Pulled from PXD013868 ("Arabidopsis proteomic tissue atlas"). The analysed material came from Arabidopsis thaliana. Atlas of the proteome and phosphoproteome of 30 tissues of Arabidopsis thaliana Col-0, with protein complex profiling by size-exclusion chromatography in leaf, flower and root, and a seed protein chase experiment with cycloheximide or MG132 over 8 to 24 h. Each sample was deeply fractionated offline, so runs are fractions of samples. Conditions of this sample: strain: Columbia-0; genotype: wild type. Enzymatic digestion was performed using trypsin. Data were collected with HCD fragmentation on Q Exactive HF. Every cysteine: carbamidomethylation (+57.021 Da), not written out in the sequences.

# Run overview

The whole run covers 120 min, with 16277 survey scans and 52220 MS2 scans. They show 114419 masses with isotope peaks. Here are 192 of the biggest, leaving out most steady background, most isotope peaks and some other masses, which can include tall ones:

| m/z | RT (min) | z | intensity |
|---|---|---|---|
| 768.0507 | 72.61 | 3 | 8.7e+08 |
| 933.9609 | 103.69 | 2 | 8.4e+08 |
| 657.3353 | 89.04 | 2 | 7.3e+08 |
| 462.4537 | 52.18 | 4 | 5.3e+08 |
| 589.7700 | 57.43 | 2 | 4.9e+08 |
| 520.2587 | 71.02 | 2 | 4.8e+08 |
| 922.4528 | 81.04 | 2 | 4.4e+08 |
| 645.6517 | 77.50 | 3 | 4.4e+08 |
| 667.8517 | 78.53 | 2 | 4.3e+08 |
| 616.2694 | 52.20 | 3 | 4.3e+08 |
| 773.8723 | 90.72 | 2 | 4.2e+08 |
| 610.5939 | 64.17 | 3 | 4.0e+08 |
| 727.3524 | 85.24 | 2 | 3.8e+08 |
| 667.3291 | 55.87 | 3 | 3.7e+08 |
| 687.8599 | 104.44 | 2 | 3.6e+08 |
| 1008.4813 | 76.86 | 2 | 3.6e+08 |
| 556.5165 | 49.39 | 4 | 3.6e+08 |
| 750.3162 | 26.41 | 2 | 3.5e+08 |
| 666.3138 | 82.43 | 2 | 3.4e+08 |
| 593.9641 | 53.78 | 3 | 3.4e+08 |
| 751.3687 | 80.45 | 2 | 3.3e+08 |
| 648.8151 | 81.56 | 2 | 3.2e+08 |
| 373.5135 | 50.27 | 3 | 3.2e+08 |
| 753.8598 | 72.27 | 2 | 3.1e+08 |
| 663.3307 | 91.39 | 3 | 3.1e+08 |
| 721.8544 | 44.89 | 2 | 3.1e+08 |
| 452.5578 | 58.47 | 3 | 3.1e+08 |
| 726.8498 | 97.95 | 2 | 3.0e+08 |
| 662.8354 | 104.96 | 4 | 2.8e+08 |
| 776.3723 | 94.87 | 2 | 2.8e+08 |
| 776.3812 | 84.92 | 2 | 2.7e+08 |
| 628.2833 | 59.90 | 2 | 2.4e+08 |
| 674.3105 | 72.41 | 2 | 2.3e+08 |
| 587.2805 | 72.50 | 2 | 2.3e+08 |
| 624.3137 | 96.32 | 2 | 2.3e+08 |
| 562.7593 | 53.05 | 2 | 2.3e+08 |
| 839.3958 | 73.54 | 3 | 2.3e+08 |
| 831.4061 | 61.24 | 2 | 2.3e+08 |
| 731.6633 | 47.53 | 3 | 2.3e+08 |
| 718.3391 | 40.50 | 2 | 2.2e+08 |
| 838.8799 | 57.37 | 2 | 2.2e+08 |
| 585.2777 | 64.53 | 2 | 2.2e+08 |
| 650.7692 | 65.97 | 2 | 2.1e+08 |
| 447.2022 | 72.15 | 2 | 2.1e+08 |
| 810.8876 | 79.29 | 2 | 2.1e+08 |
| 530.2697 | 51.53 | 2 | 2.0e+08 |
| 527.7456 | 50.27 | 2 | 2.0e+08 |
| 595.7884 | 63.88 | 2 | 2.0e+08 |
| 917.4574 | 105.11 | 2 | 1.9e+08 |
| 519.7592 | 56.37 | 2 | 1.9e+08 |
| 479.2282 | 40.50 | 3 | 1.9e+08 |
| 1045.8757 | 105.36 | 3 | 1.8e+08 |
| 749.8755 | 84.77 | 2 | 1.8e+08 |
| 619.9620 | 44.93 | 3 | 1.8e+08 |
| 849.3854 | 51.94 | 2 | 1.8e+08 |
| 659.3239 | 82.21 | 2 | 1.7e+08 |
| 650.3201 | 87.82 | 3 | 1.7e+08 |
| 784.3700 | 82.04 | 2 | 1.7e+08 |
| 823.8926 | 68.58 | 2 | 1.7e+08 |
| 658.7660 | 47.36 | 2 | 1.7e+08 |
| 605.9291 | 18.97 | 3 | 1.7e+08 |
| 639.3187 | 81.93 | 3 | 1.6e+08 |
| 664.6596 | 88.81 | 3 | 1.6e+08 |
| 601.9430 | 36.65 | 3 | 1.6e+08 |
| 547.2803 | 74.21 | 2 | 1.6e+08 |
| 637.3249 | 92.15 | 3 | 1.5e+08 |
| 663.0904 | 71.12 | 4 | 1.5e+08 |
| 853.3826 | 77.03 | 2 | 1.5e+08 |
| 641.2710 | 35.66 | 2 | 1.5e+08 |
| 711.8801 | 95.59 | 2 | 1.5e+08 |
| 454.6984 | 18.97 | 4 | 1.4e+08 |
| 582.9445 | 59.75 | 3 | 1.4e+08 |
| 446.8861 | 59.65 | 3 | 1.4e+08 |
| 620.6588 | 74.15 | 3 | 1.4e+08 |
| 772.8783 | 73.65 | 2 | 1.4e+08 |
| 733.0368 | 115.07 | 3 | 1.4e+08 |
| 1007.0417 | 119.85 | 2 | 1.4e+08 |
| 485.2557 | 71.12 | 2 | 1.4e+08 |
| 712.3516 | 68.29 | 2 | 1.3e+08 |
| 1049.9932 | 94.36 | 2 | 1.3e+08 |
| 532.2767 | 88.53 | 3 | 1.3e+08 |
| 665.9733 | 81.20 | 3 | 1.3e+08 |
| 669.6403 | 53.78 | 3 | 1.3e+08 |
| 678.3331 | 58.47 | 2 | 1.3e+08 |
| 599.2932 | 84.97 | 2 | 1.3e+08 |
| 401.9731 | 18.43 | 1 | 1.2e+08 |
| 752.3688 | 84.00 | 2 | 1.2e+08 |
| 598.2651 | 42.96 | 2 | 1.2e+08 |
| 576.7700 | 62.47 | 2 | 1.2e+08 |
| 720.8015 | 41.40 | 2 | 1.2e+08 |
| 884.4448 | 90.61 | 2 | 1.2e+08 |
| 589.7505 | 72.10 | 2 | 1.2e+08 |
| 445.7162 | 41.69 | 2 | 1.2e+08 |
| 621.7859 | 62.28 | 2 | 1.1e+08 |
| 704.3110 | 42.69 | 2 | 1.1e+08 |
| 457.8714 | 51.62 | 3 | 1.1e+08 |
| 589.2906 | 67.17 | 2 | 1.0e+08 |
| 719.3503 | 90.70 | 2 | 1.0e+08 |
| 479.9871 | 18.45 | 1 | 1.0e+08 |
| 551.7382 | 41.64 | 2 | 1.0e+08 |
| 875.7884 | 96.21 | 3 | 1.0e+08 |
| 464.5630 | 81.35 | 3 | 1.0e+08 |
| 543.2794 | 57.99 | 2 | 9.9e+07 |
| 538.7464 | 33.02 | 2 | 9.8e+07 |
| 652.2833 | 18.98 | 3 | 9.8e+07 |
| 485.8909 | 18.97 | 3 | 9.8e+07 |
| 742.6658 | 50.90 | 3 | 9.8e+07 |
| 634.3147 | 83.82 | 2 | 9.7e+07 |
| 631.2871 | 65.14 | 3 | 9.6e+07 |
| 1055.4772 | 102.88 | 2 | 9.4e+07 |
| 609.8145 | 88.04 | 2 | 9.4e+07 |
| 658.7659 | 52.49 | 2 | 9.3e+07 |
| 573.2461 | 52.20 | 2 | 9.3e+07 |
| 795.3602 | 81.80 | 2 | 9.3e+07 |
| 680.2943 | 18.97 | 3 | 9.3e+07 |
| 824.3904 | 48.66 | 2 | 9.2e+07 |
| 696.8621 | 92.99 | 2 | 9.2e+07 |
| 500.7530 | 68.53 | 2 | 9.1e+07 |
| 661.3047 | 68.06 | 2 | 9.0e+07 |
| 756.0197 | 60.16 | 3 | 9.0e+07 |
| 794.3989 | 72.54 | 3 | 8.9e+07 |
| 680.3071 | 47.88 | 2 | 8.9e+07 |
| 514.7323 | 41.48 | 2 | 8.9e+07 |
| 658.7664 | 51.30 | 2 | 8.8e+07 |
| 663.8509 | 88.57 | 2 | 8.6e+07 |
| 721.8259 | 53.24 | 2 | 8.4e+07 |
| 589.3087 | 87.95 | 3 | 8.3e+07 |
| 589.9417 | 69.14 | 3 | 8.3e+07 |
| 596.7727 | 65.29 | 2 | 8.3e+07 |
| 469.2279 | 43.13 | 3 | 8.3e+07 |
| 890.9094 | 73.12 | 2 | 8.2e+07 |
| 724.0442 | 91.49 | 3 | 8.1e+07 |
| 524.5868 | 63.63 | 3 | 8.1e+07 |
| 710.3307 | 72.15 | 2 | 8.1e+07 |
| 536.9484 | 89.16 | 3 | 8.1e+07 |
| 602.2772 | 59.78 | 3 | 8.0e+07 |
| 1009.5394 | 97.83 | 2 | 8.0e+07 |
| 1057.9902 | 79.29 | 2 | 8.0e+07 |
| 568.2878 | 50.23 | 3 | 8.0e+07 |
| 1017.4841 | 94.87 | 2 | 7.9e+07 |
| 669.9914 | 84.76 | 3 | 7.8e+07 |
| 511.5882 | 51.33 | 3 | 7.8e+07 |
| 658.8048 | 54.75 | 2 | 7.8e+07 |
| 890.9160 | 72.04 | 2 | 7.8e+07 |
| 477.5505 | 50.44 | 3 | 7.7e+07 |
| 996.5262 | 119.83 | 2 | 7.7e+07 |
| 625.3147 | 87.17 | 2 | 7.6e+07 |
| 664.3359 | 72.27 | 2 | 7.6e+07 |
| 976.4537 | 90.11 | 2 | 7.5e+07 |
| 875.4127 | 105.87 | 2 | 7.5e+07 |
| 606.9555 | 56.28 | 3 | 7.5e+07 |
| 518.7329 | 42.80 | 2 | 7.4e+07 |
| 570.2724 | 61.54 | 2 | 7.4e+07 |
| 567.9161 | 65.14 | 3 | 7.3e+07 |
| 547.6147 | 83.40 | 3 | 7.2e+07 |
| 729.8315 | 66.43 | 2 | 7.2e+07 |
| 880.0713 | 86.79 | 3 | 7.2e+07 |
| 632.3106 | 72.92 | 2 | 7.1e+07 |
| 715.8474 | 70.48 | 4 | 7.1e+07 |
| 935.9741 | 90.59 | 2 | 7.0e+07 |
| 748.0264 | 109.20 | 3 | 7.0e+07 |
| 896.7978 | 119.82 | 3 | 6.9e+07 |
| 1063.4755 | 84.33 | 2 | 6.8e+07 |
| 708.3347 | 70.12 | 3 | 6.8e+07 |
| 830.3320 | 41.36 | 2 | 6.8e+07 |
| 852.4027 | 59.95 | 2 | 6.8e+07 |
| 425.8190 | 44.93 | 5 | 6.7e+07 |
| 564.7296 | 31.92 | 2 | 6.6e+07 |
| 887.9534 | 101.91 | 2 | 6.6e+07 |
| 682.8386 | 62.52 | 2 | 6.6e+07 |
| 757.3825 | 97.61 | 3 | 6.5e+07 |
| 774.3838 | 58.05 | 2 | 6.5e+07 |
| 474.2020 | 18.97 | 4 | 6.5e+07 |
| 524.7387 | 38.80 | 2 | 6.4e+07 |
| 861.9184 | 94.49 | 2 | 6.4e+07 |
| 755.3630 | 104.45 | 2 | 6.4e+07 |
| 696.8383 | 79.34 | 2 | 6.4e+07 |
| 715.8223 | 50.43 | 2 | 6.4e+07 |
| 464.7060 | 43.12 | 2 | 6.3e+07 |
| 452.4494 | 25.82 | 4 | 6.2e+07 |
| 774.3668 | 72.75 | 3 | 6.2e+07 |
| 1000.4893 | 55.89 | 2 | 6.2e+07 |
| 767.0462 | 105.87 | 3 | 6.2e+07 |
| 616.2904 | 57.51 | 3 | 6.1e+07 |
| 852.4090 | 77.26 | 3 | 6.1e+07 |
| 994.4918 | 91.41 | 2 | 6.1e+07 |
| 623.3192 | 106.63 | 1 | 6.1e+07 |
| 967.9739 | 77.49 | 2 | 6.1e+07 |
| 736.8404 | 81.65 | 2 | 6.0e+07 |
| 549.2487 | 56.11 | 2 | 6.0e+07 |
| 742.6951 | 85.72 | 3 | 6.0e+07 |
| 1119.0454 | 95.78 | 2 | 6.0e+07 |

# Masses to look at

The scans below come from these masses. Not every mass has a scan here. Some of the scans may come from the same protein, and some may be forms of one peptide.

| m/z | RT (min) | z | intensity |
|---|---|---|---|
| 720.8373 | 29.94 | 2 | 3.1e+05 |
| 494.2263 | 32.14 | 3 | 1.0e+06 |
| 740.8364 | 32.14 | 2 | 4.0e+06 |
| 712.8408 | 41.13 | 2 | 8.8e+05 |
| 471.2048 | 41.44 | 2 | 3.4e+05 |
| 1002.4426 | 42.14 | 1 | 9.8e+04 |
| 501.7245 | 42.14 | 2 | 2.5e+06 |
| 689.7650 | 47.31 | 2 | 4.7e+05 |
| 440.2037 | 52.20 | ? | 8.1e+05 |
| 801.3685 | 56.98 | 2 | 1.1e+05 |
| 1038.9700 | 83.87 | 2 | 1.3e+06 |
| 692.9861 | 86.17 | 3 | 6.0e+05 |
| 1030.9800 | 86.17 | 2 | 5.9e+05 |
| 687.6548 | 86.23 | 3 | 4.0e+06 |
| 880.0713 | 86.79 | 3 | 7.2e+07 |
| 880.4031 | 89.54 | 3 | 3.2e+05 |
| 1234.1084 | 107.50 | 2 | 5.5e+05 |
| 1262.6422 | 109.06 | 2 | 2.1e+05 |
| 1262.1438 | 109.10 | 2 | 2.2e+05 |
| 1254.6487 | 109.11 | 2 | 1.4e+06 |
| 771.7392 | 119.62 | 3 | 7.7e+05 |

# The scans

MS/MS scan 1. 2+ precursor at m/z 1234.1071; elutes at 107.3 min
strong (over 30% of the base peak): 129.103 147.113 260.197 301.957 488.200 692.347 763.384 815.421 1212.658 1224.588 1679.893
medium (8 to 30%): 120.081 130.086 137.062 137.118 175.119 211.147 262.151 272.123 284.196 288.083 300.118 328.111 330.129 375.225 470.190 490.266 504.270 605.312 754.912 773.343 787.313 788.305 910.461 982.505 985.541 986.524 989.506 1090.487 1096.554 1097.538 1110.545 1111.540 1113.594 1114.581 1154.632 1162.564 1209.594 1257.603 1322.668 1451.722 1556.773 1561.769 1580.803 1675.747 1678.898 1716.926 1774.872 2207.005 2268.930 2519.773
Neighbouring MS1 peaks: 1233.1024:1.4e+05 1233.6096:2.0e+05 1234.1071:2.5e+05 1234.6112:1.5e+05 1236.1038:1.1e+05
Possible peptides:
#1 AAEESPSDVKEIVEAFASTEDLK as its M+2 isotope 99%
Protein: Protein FATTY ACID EXPORT 3, chloroplastic (FAX3, Q9ZVH7)
Ions assigned:
y2	260.197
y7	763.384
precursor-NH3^2+	1224.588
b5	488.200
y15 isotope	1679.893
y1-H2O	129.103
y6	692.347
y1	147.113
b3	272.123
y3	375.225
y13	1451.722
y15	1678.898
y18^2+	989.506
y4	504.270
b8	787.313
y11	1209.594
y20^2+	1097.538
y5	605.312
b5-H2O	470.190
y10 isotope	1111.540
y8	910.461
int PSD	300.118
y10	1110.545
y12	1322.668
imm(F)	120.081
int AEE	330.129
y1-NH3	130.086

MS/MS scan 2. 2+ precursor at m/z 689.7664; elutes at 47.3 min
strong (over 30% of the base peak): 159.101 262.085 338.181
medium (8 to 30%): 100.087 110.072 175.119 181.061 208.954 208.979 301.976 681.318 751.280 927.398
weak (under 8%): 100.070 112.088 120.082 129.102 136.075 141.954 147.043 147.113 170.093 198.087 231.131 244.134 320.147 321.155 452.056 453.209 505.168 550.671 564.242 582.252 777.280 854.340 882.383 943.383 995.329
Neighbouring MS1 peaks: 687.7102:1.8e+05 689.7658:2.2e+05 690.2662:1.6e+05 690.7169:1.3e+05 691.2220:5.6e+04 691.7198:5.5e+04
Possible peptides: no peptide assigned

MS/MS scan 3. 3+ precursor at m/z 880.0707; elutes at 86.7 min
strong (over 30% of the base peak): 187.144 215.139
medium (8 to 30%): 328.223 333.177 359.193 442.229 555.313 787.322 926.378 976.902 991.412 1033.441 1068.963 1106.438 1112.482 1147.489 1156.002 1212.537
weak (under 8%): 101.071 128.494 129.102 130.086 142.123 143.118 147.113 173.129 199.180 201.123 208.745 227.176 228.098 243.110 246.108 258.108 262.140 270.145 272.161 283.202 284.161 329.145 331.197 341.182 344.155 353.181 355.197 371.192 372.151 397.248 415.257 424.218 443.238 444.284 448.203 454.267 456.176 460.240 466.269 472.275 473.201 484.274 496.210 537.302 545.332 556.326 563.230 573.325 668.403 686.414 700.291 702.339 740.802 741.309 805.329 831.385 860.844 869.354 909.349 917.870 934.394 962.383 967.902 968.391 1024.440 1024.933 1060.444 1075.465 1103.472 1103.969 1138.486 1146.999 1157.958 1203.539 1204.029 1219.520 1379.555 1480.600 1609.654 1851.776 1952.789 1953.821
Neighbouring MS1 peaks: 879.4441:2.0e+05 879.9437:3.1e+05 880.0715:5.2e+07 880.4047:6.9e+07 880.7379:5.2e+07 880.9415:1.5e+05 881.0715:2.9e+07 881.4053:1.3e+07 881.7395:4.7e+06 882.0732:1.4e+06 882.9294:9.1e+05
Possible peptides:
#1 TLISSAITNQETCLDGFSHDDADK 99%
Protein: Pectinesterase/pectinesterase inhibitor 3 (PME3, O49006)
Ions assigned:
b2	215.139
a2	187.144
y21^2+	1156.002
y17^2+	976.902
y9	991.412
y18^2+	1033.441
y22^2+	1212.537
b3	328.223
y20^2+	1112.482
y7	787.322
y19^2+	1068.963
int ISSA	359.193
b6-H2O	555.313
y10	1106.438
y21-NH3^2+	1147.489
y3	333.177
y16^2+	926.378
int IS	201.123
y4	448.203
b6	573.325
y13	1480.600
y6	700.291
y5	563.230
b4	415.257
int SSA	246.108
int SSA-H2O	228.098
y17-NH3^2+	968.391
y22-NH3^2+	1204.029
imm(Q)	101.071
y12	1379.555
y11	1219.520
y1	147.113
y2	262.140
y15-NH3^2+	860.844
y14	1609.654
y21-H2O^2+	1146.999
y20-NH3^2+	1103.969
int IS-CO	173.129
y15^2+	869.354
int TNQE	473.201
b4-H2O	397.248
y18-NH3^2+	1024.933
b5-H2O	484.274
int TNQ	344.155
y14^2+	805.329
y17-H2O^2+	967.902
int LI-CO	199.180
y8	934.394
int NQ	243.110
y16-NH3^2+	917.870
y19-NH3^2+	1060.444
y20-H2O^2+	1103.472
int QE	258.108
y13^2+ isotope	741.309
y1-H2O	129.102
y9^2+	496.210
y13^2+	740.802
y22-H2O^2+	1203.539
y17	1952.789
b7	686.414
b7-H2O	668.403
y1-NH3	130.086
int LI	227.176
int SAI	272.161
a6	545.332
y18-H2O^2+	1024.440
int NQE	372.151

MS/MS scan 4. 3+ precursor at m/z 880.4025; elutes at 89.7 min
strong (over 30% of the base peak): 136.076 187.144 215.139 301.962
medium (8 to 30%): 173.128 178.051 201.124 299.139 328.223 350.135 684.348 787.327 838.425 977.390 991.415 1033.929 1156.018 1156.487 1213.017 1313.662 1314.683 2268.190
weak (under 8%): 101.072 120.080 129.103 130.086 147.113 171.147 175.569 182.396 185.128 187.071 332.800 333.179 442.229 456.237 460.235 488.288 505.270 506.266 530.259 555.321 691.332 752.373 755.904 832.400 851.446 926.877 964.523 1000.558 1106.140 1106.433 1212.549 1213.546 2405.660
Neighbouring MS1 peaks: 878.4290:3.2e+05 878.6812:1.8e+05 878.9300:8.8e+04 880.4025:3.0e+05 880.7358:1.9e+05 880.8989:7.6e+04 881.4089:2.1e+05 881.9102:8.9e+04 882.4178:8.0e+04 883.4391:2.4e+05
Relative to scan 3, this peptide measures about 1.00 Da heavier. Recurring here: scan 3's b2, b3, y1, y3, y7, y9 and y10. Moved by the same mass, divided by the ion's charge: that scan's y16^2+ to 926.877, y17^2+ to 977.390, y18^2+ to 1033.929, y21^2+ to 1156.487, y22^2+ to 1213.017.
Possible peptides:
#1 TLISSAITN[Deamidated]QETCLDGFSHDDADK 65%
#2 TLISSAITNQ[Deamidated]ETCLDGFSHDDADK 15%
The site of the modification is ambiguous.
Protein: Pectinesterase/pectinesterase inhibitor 3 (PME3, O49006)
Ions assigned (top candidate):
a2	187.144
b2	215.139
int IS	201.124
b3	328.223
int IS-CO	173.128
y21^2+	1156.487
y18^2+	1033.929
y9	991.415
y17^2+	977.390
y22^2+	1213.017
y7	787.327
y10	1106.433
imm(F)	120.080
int DA	187.071
imm(Q)	101.072
y3	333.179
y1-NH3	130.086
b6-H2O	555.321
y16^2+	926.877
y1-H2O	129.103
y1	147.113
int AI	185.128

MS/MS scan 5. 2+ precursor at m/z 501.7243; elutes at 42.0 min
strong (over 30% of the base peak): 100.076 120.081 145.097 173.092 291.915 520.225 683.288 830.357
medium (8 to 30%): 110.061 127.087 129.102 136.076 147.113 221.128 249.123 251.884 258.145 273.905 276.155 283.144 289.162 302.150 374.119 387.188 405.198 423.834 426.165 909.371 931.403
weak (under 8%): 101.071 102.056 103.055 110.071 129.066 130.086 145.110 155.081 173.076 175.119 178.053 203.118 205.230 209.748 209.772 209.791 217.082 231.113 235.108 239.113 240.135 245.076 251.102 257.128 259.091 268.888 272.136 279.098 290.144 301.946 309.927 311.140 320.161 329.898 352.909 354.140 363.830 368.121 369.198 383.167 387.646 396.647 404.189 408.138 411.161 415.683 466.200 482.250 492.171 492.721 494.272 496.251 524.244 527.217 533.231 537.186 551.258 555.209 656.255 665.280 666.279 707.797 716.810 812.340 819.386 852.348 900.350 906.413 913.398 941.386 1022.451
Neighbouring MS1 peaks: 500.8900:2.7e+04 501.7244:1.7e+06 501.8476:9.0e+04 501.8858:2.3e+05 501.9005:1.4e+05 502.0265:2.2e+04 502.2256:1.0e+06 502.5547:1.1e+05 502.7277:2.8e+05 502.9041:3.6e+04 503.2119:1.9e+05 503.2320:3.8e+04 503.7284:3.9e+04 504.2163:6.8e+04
Possible peptides:
#1 ATFYDEEK 99%
Protein: DNA-damage-repair/toleration protein 111 (DRT111, P42698)
Ions assigned:
imm(F)	120.081
y6	830.357
y5	683.288
a2	145.097
y4	520.225
b2	173.092
int TF-CO	221.128
y2	276.155
int FY-CO	283.144
imm(Y)	136.076
y3	405.198
b3-H2O	302.150
y2-H2O	258.145
y3-H2O	387.188
y1	147.113
y1-H2O	129.102
int DEE	374.119
int TF	249.123
y7	931.403
int FYD	426.165
int DE	245.076
b2-H2O	155.081
y6^2+	415.683
int YDE	408.138
int TF-H2O	231.113
int YDEE	537.186
int YD	279.098
int FY	311.140
int FYDE	555.209
precursor-H2O^2+	492.721
y1-NH3	130.086
y6-H2O	812.340
int DE-CO	217.082
imm(E)	102.056
int EE	259.091
y7-H2O	913.398
y5-H2O	665.280
int YD-CO	251.102
b3	320.161
int TFYD	527.217

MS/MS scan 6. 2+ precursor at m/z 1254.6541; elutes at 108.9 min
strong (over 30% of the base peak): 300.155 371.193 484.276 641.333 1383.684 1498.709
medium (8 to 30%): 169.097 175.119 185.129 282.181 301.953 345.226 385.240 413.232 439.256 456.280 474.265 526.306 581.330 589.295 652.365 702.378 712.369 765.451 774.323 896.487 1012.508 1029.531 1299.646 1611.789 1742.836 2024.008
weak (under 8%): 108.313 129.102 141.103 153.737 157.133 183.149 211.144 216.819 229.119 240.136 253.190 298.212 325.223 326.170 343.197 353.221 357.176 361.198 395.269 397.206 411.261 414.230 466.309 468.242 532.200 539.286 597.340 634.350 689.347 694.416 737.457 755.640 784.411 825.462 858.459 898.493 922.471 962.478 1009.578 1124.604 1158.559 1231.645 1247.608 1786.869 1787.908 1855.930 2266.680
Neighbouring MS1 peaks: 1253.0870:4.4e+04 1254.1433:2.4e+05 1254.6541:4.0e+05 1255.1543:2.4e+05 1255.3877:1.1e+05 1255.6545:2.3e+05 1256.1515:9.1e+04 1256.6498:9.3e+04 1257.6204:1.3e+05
Possible peptides:
#1 IADLAPAIMLDPQEGNGVLDEGLR as its M+1 isotope 99%
Protein: 3beta-hydroxysteroid-dehydrogenase/decarboxylase isoform 2 (3BETAHSD/D2, Q67ZE1)
Ions assigned:
y13	1383.684
int ADLA	371.193
b3	300.155
int PAIMLD	641.333
b5	484.276
y14	1498.709
int LAP	282.181
b7	652.365
y16	1742.836
y4	474.265
a5	456.280
y19^2+	1012.508
b8	765.451
y19	2024.008
int PAIML	526.306
y15	1611.789
b9	896.487
y6	702.378
y10	1029.531
b2	185.129
b6	581.330
int AP	169.097
y3	345.226
y1	175.119
y5	589.295
int LDP	326.170
a2	157.133
a8	737.457
b7-H2O	634.350
y17	1855.930
y8	858.459
int LAPA	353.221
b10	1009.578
b11	1124.604
int DLAP	397.206
int DL	229.119
b18-H2O	1787.908
int APA	240.136
y7-NH3	784.411
int AP-CO	141.103

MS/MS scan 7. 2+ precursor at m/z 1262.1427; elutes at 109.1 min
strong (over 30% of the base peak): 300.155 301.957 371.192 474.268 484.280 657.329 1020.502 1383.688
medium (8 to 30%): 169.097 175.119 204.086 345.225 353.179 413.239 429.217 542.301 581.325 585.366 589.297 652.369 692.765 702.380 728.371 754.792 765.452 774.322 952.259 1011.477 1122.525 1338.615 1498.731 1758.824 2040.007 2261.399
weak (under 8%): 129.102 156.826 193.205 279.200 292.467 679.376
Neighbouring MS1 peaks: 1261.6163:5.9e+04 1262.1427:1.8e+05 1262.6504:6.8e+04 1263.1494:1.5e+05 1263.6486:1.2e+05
Possible peptides:
#1 IADLAPAIM[Oxidation]LDPQEGNGVLDEGLR 99%
Protein: 3beta-hydroxysteroid-dehydrogenase/decarboxylase isoform 2 (3BETAHSD/D2, Q67ZE1)
Ions assigned:
y13	1383.688
int ADLA	371.192
int PAIM[Oxidation]LD	657.329
b3	300.155
y4	474.268
y19^2+	1020.502
b5	484.280
y1	175.119
y3	345.225
y19	2040.007
y14	1498.731
int PAIM[Oxidation]	429.217
y16	1758.824
b7	652.369
int PAIM[Oxidation]L	542.301
y6	702.380
b8	765.452
b4	413.239
y5	589.297
b6	581.325
int AP	169.097

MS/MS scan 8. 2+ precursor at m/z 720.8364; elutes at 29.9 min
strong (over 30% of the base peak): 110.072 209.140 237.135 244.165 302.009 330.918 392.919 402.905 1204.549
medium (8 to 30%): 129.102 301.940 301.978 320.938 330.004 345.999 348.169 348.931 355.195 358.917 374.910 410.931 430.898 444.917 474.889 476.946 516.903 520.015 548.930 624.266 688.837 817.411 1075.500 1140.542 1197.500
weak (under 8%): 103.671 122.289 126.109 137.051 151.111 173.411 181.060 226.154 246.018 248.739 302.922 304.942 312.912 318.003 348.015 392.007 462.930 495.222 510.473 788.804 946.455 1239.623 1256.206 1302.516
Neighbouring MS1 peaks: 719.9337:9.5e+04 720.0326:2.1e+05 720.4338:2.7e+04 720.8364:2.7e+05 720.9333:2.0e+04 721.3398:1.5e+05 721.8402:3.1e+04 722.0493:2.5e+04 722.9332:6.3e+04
Possible peptides:
#1 HVEEEPTM[Oxidation]VEPK 90%
Protein: NEDD8-activating enzyme E1 regulatory subunit AXR1 (AXR1, P42744)
Ions assigned:
b2	237.135
a2	209.140
y2	244.165
imm(H)	110.072
y10	1204.549
y7	817.411
b5	624.266
precursor-CH4SO^2+	688.837
y10-CH4SO	1140.542
b3-H2O	348.169
b10	1197.500
y3-H2O	355.195
y9	1075.500
y1-H2O	129.102
b4	495.222
y2-H2O	226.154
y8	946.455

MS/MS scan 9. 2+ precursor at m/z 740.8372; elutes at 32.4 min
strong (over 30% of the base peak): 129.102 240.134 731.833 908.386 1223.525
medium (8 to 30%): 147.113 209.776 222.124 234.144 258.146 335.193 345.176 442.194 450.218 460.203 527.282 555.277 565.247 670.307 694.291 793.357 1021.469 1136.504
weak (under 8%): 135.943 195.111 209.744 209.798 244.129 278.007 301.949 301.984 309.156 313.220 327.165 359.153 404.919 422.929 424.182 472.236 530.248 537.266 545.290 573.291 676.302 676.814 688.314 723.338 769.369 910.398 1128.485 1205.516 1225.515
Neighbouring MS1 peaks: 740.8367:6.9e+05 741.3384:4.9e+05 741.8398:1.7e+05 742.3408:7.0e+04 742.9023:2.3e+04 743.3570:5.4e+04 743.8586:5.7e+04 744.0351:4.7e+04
Possible peptides:
#1 EKSDIDVEDDTSK 99%
Protein: Protein FATTY ACID EXPORT 3, chloroplastic (FAX3, Q9ZVH7)
Ions assigned:
b2-H2O	240.134
y1-H2O	129.102
y11	1223.525
y8	908.386
precursor-H2O^2+	731.833
y7	793.357
y6	694.291
b4-H2O	442.194
y10	1136.504
y3	335.193
y9	1021.469
y4	450.218
y2	234.144
b3	345.176
y5	565.247
b2	258.146
b5-H2O	555.277
b4	460.203
y1	147.113
b6-H2O	670.307
b3-H2O	327.165
b6	688.314
y11-H2O	1205.516
b5	573.291
b7-H2O	769.369
a5	545.290

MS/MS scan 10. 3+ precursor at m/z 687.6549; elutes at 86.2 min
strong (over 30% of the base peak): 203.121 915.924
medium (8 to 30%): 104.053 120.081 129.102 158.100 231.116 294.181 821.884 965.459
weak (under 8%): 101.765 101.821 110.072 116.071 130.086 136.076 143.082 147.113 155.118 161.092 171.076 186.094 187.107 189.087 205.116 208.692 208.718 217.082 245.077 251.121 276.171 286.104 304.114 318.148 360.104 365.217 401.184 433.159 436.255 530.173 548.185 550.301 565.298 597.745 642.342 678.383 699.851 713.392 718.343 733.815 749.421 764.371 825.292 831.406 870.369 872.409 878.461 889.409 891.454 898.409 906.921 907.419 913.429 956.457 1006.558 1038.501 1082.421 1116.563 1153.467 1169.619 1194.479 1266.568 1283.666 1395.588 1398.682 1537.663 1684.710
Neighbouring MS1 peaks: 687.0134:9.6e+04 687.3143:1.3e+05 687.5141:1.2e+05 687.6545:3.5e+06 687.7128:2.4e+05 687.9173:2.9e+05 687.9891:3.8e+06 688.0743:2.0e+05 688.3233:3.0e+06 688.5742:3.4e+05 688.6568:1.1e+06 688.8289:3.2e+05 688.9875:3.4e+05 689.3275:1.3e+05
Possible peptides:
#1 MVSTDEDNYKEAIEAAFK 99%
Protein: NEDD8-activating enzyme E1 regulatory subunit AXR1 (AXR1, P42744)
Ions assigned:
a2	203.121
y16^2+	915.924
b2	231.116
imm(M)	104.053
y2	294.181
imm(F)	120.081
y1-H2O	129.102
y17^2+	965.459
y14^2+	821.884
y4	436.255
y1	147.113
y15^2+	872.409
y8	878.461
y5	565.298
y9	1006.558
y7	749.421
y13^2+	764.371
y3	365.217
y16-NH3^2+	907.419
y1-NH3	130.086
y6	678.383
b3	318.148
y16-H2O^2+	906.921
y10	1169.619
y12^2+	699.851
imm(Y)	136.076
int ST	189.087
int STD-H2O	286.104
int VS	187.107
int DE	245.077
y2-H2O	276.171
y11	1283.666
int ST-CO	161.092
int STD	304.114
int ST-H2O	171.076
int DED	360.104
int STDE	433.159
int AA	143.082
y12	1398.682
y17-H2O^2+	956.457
int TD	217.082
b4-H2O	401.184

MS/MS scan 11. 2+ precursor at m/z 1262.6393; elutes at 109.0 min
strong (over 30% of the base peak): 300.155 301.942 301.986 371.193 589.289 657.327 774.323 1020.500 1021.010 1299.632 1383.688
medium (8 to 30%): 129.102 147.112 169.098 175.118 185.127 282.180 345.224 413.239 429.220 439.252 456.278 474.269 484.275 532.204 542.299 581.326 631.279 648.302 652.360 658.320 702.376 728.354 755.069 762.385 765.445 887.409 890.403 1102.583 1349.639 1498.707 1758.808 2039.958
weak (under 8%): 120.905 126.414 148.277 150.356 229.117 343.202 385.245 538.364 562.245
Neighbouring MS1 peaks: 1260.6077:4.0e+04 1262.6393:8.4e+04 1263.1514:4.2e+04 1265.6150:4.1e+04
Possible peptides:
#1 IADLAPAIM[Oxidation]LDPQEGNGVLDEGLR as its M+1 isotope 99%
Protein: 3beta-hydroxysteroid-dehydrogenase/decarboxylase isoform 2 (3BETAHSD/D2, Q67ZE1)
Ions assigned:
y13	1383.688
int ADLA	371.193
b3	300.155
int PAIM[Oxidation]LD	657.327
y19^2+ isotope	1021.010
y19^2+	1020.500
y5	589.289
int LAP	282.180
y4	474.269
b4	413.239
y14	1498.707
b5	484.275
y6	702.376
y16	1758.808
int PAIM[Oxidation]L	542.299
y1	175.118
b2	185.127
a5	456.278
y3	345.224
b8	765.445
b6	581.326
b7	652.360
a4	385.245

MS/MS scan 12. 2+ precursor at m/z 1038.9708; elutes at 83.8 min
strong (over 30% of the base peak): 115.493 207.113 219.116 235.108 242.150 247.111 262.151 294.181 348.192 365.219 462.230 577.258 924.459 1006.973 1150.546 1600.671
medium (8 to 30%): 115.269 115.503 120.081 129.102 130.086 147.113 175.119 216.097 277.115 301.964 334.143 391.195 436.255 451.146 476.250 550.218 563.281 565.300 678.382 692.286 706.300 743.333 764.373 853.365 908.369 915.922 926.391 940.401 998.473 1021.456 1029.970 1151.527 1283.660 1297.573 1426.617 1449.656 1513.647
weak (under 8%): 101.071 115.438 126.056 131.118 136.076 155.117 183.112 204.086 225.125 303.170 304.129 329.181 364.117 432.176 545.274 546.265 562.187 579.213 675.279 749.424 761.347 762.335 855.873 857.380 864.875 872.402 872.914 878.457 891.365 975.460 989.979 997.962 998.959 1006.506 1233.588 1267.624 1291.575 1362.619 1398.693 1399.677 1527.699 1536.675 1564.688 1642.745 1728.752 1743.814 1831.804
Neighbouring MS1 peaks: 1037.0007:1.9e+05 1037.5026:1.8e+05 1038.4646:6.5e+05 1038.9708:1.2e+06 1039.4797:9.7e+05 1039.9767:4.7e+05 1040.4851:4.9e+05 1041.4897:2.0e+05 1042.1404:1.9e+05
Compared with scan 10, this peptide measures about 15.98 Da heavier. Shared peaks include that scan's y6, y7, y8, y11, y12, y13^2+, y15^2+ and y16^2+.
Possible peptides:
#1 M[Oxidation]VSTDEDNYKEAIEAAFK 99%
Protein: NEDD8-activating enzyme E1 regulatory subunit AXR1 (AXR1, P42744)
Ions assigned:
precursor-CH4SO^2+	1006.973
a2	219.116
y2	294.181
b2	247.111
y3-NH3	348.192
y3	365.219
y4	436.255
y1	147.113
y5	565.300
y1-H2O	129.102
b3	334.143
y16^2+	915.922
imm(F)	120.081
y6	678.382
y13^2+	764.373
y11	1283.660
b5	550.218
precursor-H2O^2+	1029.970
y1-NH3	130.086
y12	1398.693
int KEA	329.181
y8	878.457
y14	1642.745
y7	749.424
y15^2+	872.402
y15	1743.814
b2-CH4SO	183.112
imm(Y)	136.076
Further peaks fit a co-eluting peptide: SFIQSSEM[Oxidation]LPSFEDAESR (2+, m/z 1038.46): y1 175.119, b2 235.108, y2 262.151, y3 391.195, y4 462.230, b4 476.250, b5 563.281, y5 577.258, y6 706.300, y7 853.365, b8 926.391, y8 940.401, y11 1297.573, y12 1426.617, y13 1513.647, y14 1600.671

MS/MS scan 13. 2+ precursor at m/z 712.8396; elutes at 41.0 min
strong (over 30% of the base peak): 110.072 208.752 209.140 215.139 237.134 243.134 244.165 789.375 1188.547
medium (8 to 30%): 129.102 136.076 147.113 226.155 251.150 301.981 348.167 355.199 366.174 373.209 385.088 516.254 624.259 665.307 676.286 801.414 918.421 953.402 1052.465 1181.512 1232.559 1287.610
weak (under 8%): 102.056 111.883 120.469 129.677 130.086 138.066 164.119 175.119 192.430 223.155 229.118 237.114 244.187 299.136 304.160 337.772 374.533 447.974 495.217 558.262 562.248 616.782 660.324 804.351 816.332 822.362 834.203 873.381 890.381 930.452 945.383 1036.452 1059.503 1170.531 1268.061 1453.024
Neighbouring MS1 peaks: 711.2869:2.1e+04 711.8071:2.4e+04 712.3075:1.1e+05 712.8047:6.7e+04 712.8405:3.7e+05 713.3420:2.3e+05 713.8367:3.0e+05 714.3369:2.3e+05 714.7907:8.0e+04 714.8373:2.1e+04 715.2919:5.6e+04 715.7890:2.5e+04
Compared with scan 8, the neutral mass is about 15.99 Da lighter. Shared peaks include scan 8's b2, b4, b5 and y2. Shifted by that mass: that scan's b10 to 1181.512, y7 to 801.414, y8 to 930.452, y9 to 1059.503, y10 to 1188.547.
Possible peptides:
#1 HVEEEPTMVEPK 99%
Protein: NEDD8-activating enzyme E1 regulatory subunit AXR1 (AXR1, P42744)
Ions assigned:
y2	244.165
b2	237.134
a2	209.140
imm(H)	110.072
y10	1188.547
b10	1181.512
b5	624.259
y1-H2O	129.102
y3-H2O	355.199
y7	801.414
y1	147.113
y2-H2O	226.155
y11	1287.610
b3-H2O	348.167
b9	1052.465
y3	373.209
b3	366.174
b8	953.402
y9	1059.503
b4	495.217
b7	822.362
y8	930.452
b7-H2O	804.351
y1-NH3	130.086
int PTMVE	558.262
imm(E)	102.056
y10-H2O	1170.531
int VE	229.118

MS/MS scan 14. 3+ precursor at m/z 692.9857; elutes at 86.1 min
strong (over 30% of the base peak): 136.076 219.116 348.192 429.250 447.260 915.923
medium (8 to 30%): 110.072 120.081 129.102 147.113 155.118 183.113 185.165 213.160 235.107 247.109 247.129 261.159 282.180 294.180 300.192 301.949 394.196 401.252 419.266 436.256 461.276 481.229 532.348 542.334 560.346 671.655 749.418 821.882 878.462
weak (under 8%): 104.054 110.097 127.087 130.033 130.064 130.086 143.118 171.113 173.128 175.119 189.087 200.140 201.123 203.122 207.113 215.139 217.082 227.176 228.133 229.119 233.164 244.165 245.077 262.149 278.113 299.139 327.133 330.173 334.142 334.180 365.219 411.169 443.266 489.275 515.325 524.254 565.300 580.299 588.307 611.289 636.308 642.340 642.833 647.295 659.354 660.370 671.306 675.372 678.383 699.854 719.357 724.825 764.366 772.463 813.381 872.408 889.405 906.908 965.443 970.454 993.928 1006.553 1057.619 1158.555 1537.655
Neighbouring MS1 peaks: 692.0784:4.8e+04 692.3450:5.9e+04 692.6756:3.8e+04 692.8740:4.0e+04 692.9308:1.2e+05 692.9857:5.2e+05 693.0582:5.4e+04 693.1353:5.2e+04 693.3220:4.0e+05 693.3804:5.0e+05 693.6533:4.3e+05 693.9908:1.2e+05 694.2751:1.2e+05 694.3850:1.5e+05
The same neutral mass as scan 12, in a different charge state, but 2 min later. Recurring here: scan 12's y4, y5, y6, y7, y8, y13^2+, y15^2+ and y16^2+.
Possible peptides:
#1 M[Oxidation]VSTDEDNYKEAIEAAFK 99%
Protein: NEDD8-activating enzyme E1 regulatory subunit AXR1 (AXR1, P42744)
Ions assigned:
a2	219.116
y16^2+	915.923
y3-NH3	348.192
imm(Y)	136.076
y1-H2O	129.102
imm(F)	120.081
y2	294.180
b2	247.109
y8	878.462
y1	147.113
y4	436.256
precursor-CH4SO^3+	671.655
y7	749.418
y14^2+	821.882
y3^2+	183.113
y1-NH3	130.086
y15^2+	872.408
y12^2+	699.854
y5	565.300
y9	1006.553
y13^2+	764.366
y6	678.383
b3	334.142
y3	365.219
int TD	217.082
y11^2+	642.340
int ST	189.087
y16-H2O^2+	906.908
y6-H2O	660.370
int NY	278.113
imm(M)	104.054
int DE	245.077

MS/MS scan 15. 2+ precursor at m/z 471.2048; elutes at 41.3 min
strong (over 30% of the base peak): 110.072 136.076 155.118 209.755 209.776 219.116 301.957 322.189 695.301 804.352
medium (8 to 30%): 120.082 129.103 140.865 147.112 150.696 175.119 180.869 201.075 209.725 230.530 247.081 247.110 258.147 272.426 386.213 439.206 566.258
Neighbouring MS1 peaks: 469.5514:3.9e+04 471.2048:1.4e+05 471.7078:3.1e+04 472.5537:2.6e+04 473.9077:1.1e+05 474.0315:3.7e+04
Possible peptides:
#1 M[Oxidation]VEDEFR 98%
Protein: NEDD8-activating enzyme E1 regulatory subunit AXR1 (AXR1, P42744)
Ions assigned:
a2	219.116
y5	695.301
y2	322.189
imm(F)	120.082
y4	566.258
y1	175.119
precursor-CH4SO^2+	439.206
b2	247.110

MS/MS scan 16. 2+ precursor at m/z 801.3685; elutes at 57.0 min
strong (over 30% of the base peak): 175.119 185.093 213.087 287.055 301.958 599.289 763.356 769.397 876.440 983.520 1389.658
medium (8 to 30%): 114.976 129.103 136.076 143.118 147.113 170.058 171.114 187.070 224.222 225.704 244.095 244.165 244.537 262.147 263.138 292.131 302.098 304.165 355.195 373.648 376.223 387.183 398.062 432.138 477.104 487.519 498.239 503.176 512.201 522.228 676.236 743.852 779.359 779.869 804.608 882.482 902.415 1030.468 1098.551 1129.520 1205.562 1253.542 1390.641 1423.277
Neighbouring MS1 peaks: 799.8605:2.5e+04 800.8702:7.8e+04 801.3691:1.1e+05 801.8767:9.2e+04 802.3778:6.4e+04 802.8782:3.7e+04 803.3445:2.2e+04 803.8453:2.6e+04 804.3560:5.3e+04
Possible peptides:
#1 DPPSDDVIETEAASR 99%
Protein: Fucosyltransferase 3 (FUT3, Q9CA71)
Ions assigned:
a2	185.093
y13	1389.658
b2	213.087
y8	876.440
y1	175.119
y7	763.356
b3-H2O	292.131
y14^2+	743.852
y2	262.147
b5	512.201
y11	1205.562

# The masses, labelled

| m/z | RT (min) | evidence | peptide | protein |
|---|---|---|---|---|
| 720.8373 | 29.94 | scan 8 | HVEEEPTM[Oxidation]VEPK | AXR1 |
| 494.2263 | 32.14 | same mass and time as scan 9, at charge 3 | EKSDIDVEDDTSK | FAX3 |
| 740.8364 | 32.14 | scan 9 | EKSDIDVEDDTSK | FAX3 |
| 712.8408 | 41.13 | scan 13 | HVEEEPTMVEPK | AXR1 |
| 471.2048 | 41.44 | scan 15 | M[Oxidation]VEDEFR | AXR1 |
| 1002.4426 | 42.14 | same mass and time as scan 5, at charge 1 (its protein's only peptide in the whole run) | ATFYDEEK | DRT111 (rests on one peptide) |
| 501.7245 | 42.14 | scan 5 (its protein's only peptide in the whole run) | ATFYDEEK | DRT111 (rests on one peptide) |
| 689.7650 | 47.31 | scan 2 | unlabelled | - |
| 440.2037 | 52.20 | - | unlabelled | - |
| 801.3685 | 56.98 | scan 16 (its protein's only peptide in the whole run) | DPPSDDVIETEAASR | FUT3 (rests on one peptide) |
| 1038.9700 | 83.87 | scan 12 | M[Oxidation]VSTDEDNYKEAIEAAFK | AXR1 |
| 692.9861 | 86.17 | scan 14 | M[Oxidation]VSTDEDNYKEAIEAAFK | AXR1 |
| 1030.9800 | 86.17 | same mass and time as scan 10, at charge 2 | MVSTDEDNYKEAIEAAFK | AXR1 |
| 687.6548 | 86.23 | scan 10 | MVSTDEDNYKEAIEAAFK | AXR1 |
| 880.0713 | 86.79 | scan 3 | TLISSAITNQETCLDGFSHDDADK | PME3 |
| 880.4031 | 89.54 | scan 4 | TLISSAITN[Deamidated]QETCLDGFSHDDADK (site uncertain) | PME3 |
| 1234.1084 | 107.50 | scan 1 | AAEESPSDVKEIVEAFASTEDLK as its M+2 isotope | FAX3 |
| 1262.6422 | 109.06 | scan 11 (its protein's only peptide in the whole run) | IADLAPAIM[Oxidation]LDPQEGNGVLDEGLR as its M+1 isotope | 3BETAHSD/D2 (rests on one peptide) |
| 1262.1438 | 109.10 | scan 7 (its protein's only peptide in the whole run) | IADLAPAIM[Oxidation]LDPQEGNGVLDEGLR | 3BETAHSD/D2 (rests on one peptide) |
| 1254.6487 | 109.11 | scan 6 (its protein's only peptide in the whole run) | IADLAPAIMLDPQEGNGVLDEGLR as its M+1 isotope | 3BETAHSD/D2 (rests on one peptide) |
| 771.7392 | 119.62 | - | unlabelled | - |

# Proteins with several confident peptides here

- Scans 1 and 9: 2 peptides of Protein FATTY ACID EXPORT 3, chloroplastic (FAX3, Q9ZVH7). These scans cover residues 91-103 and 175-197 of its 335 residues.
- Scans 8, 10, 12, 13, 14 and 15: 3 peptides of NEDD8-activating enzyme E1 regulatory subunit AXR1 (AXR1, P42744). These scans cover residues 10-21, 263-280 and 402-408 of its 540 residues.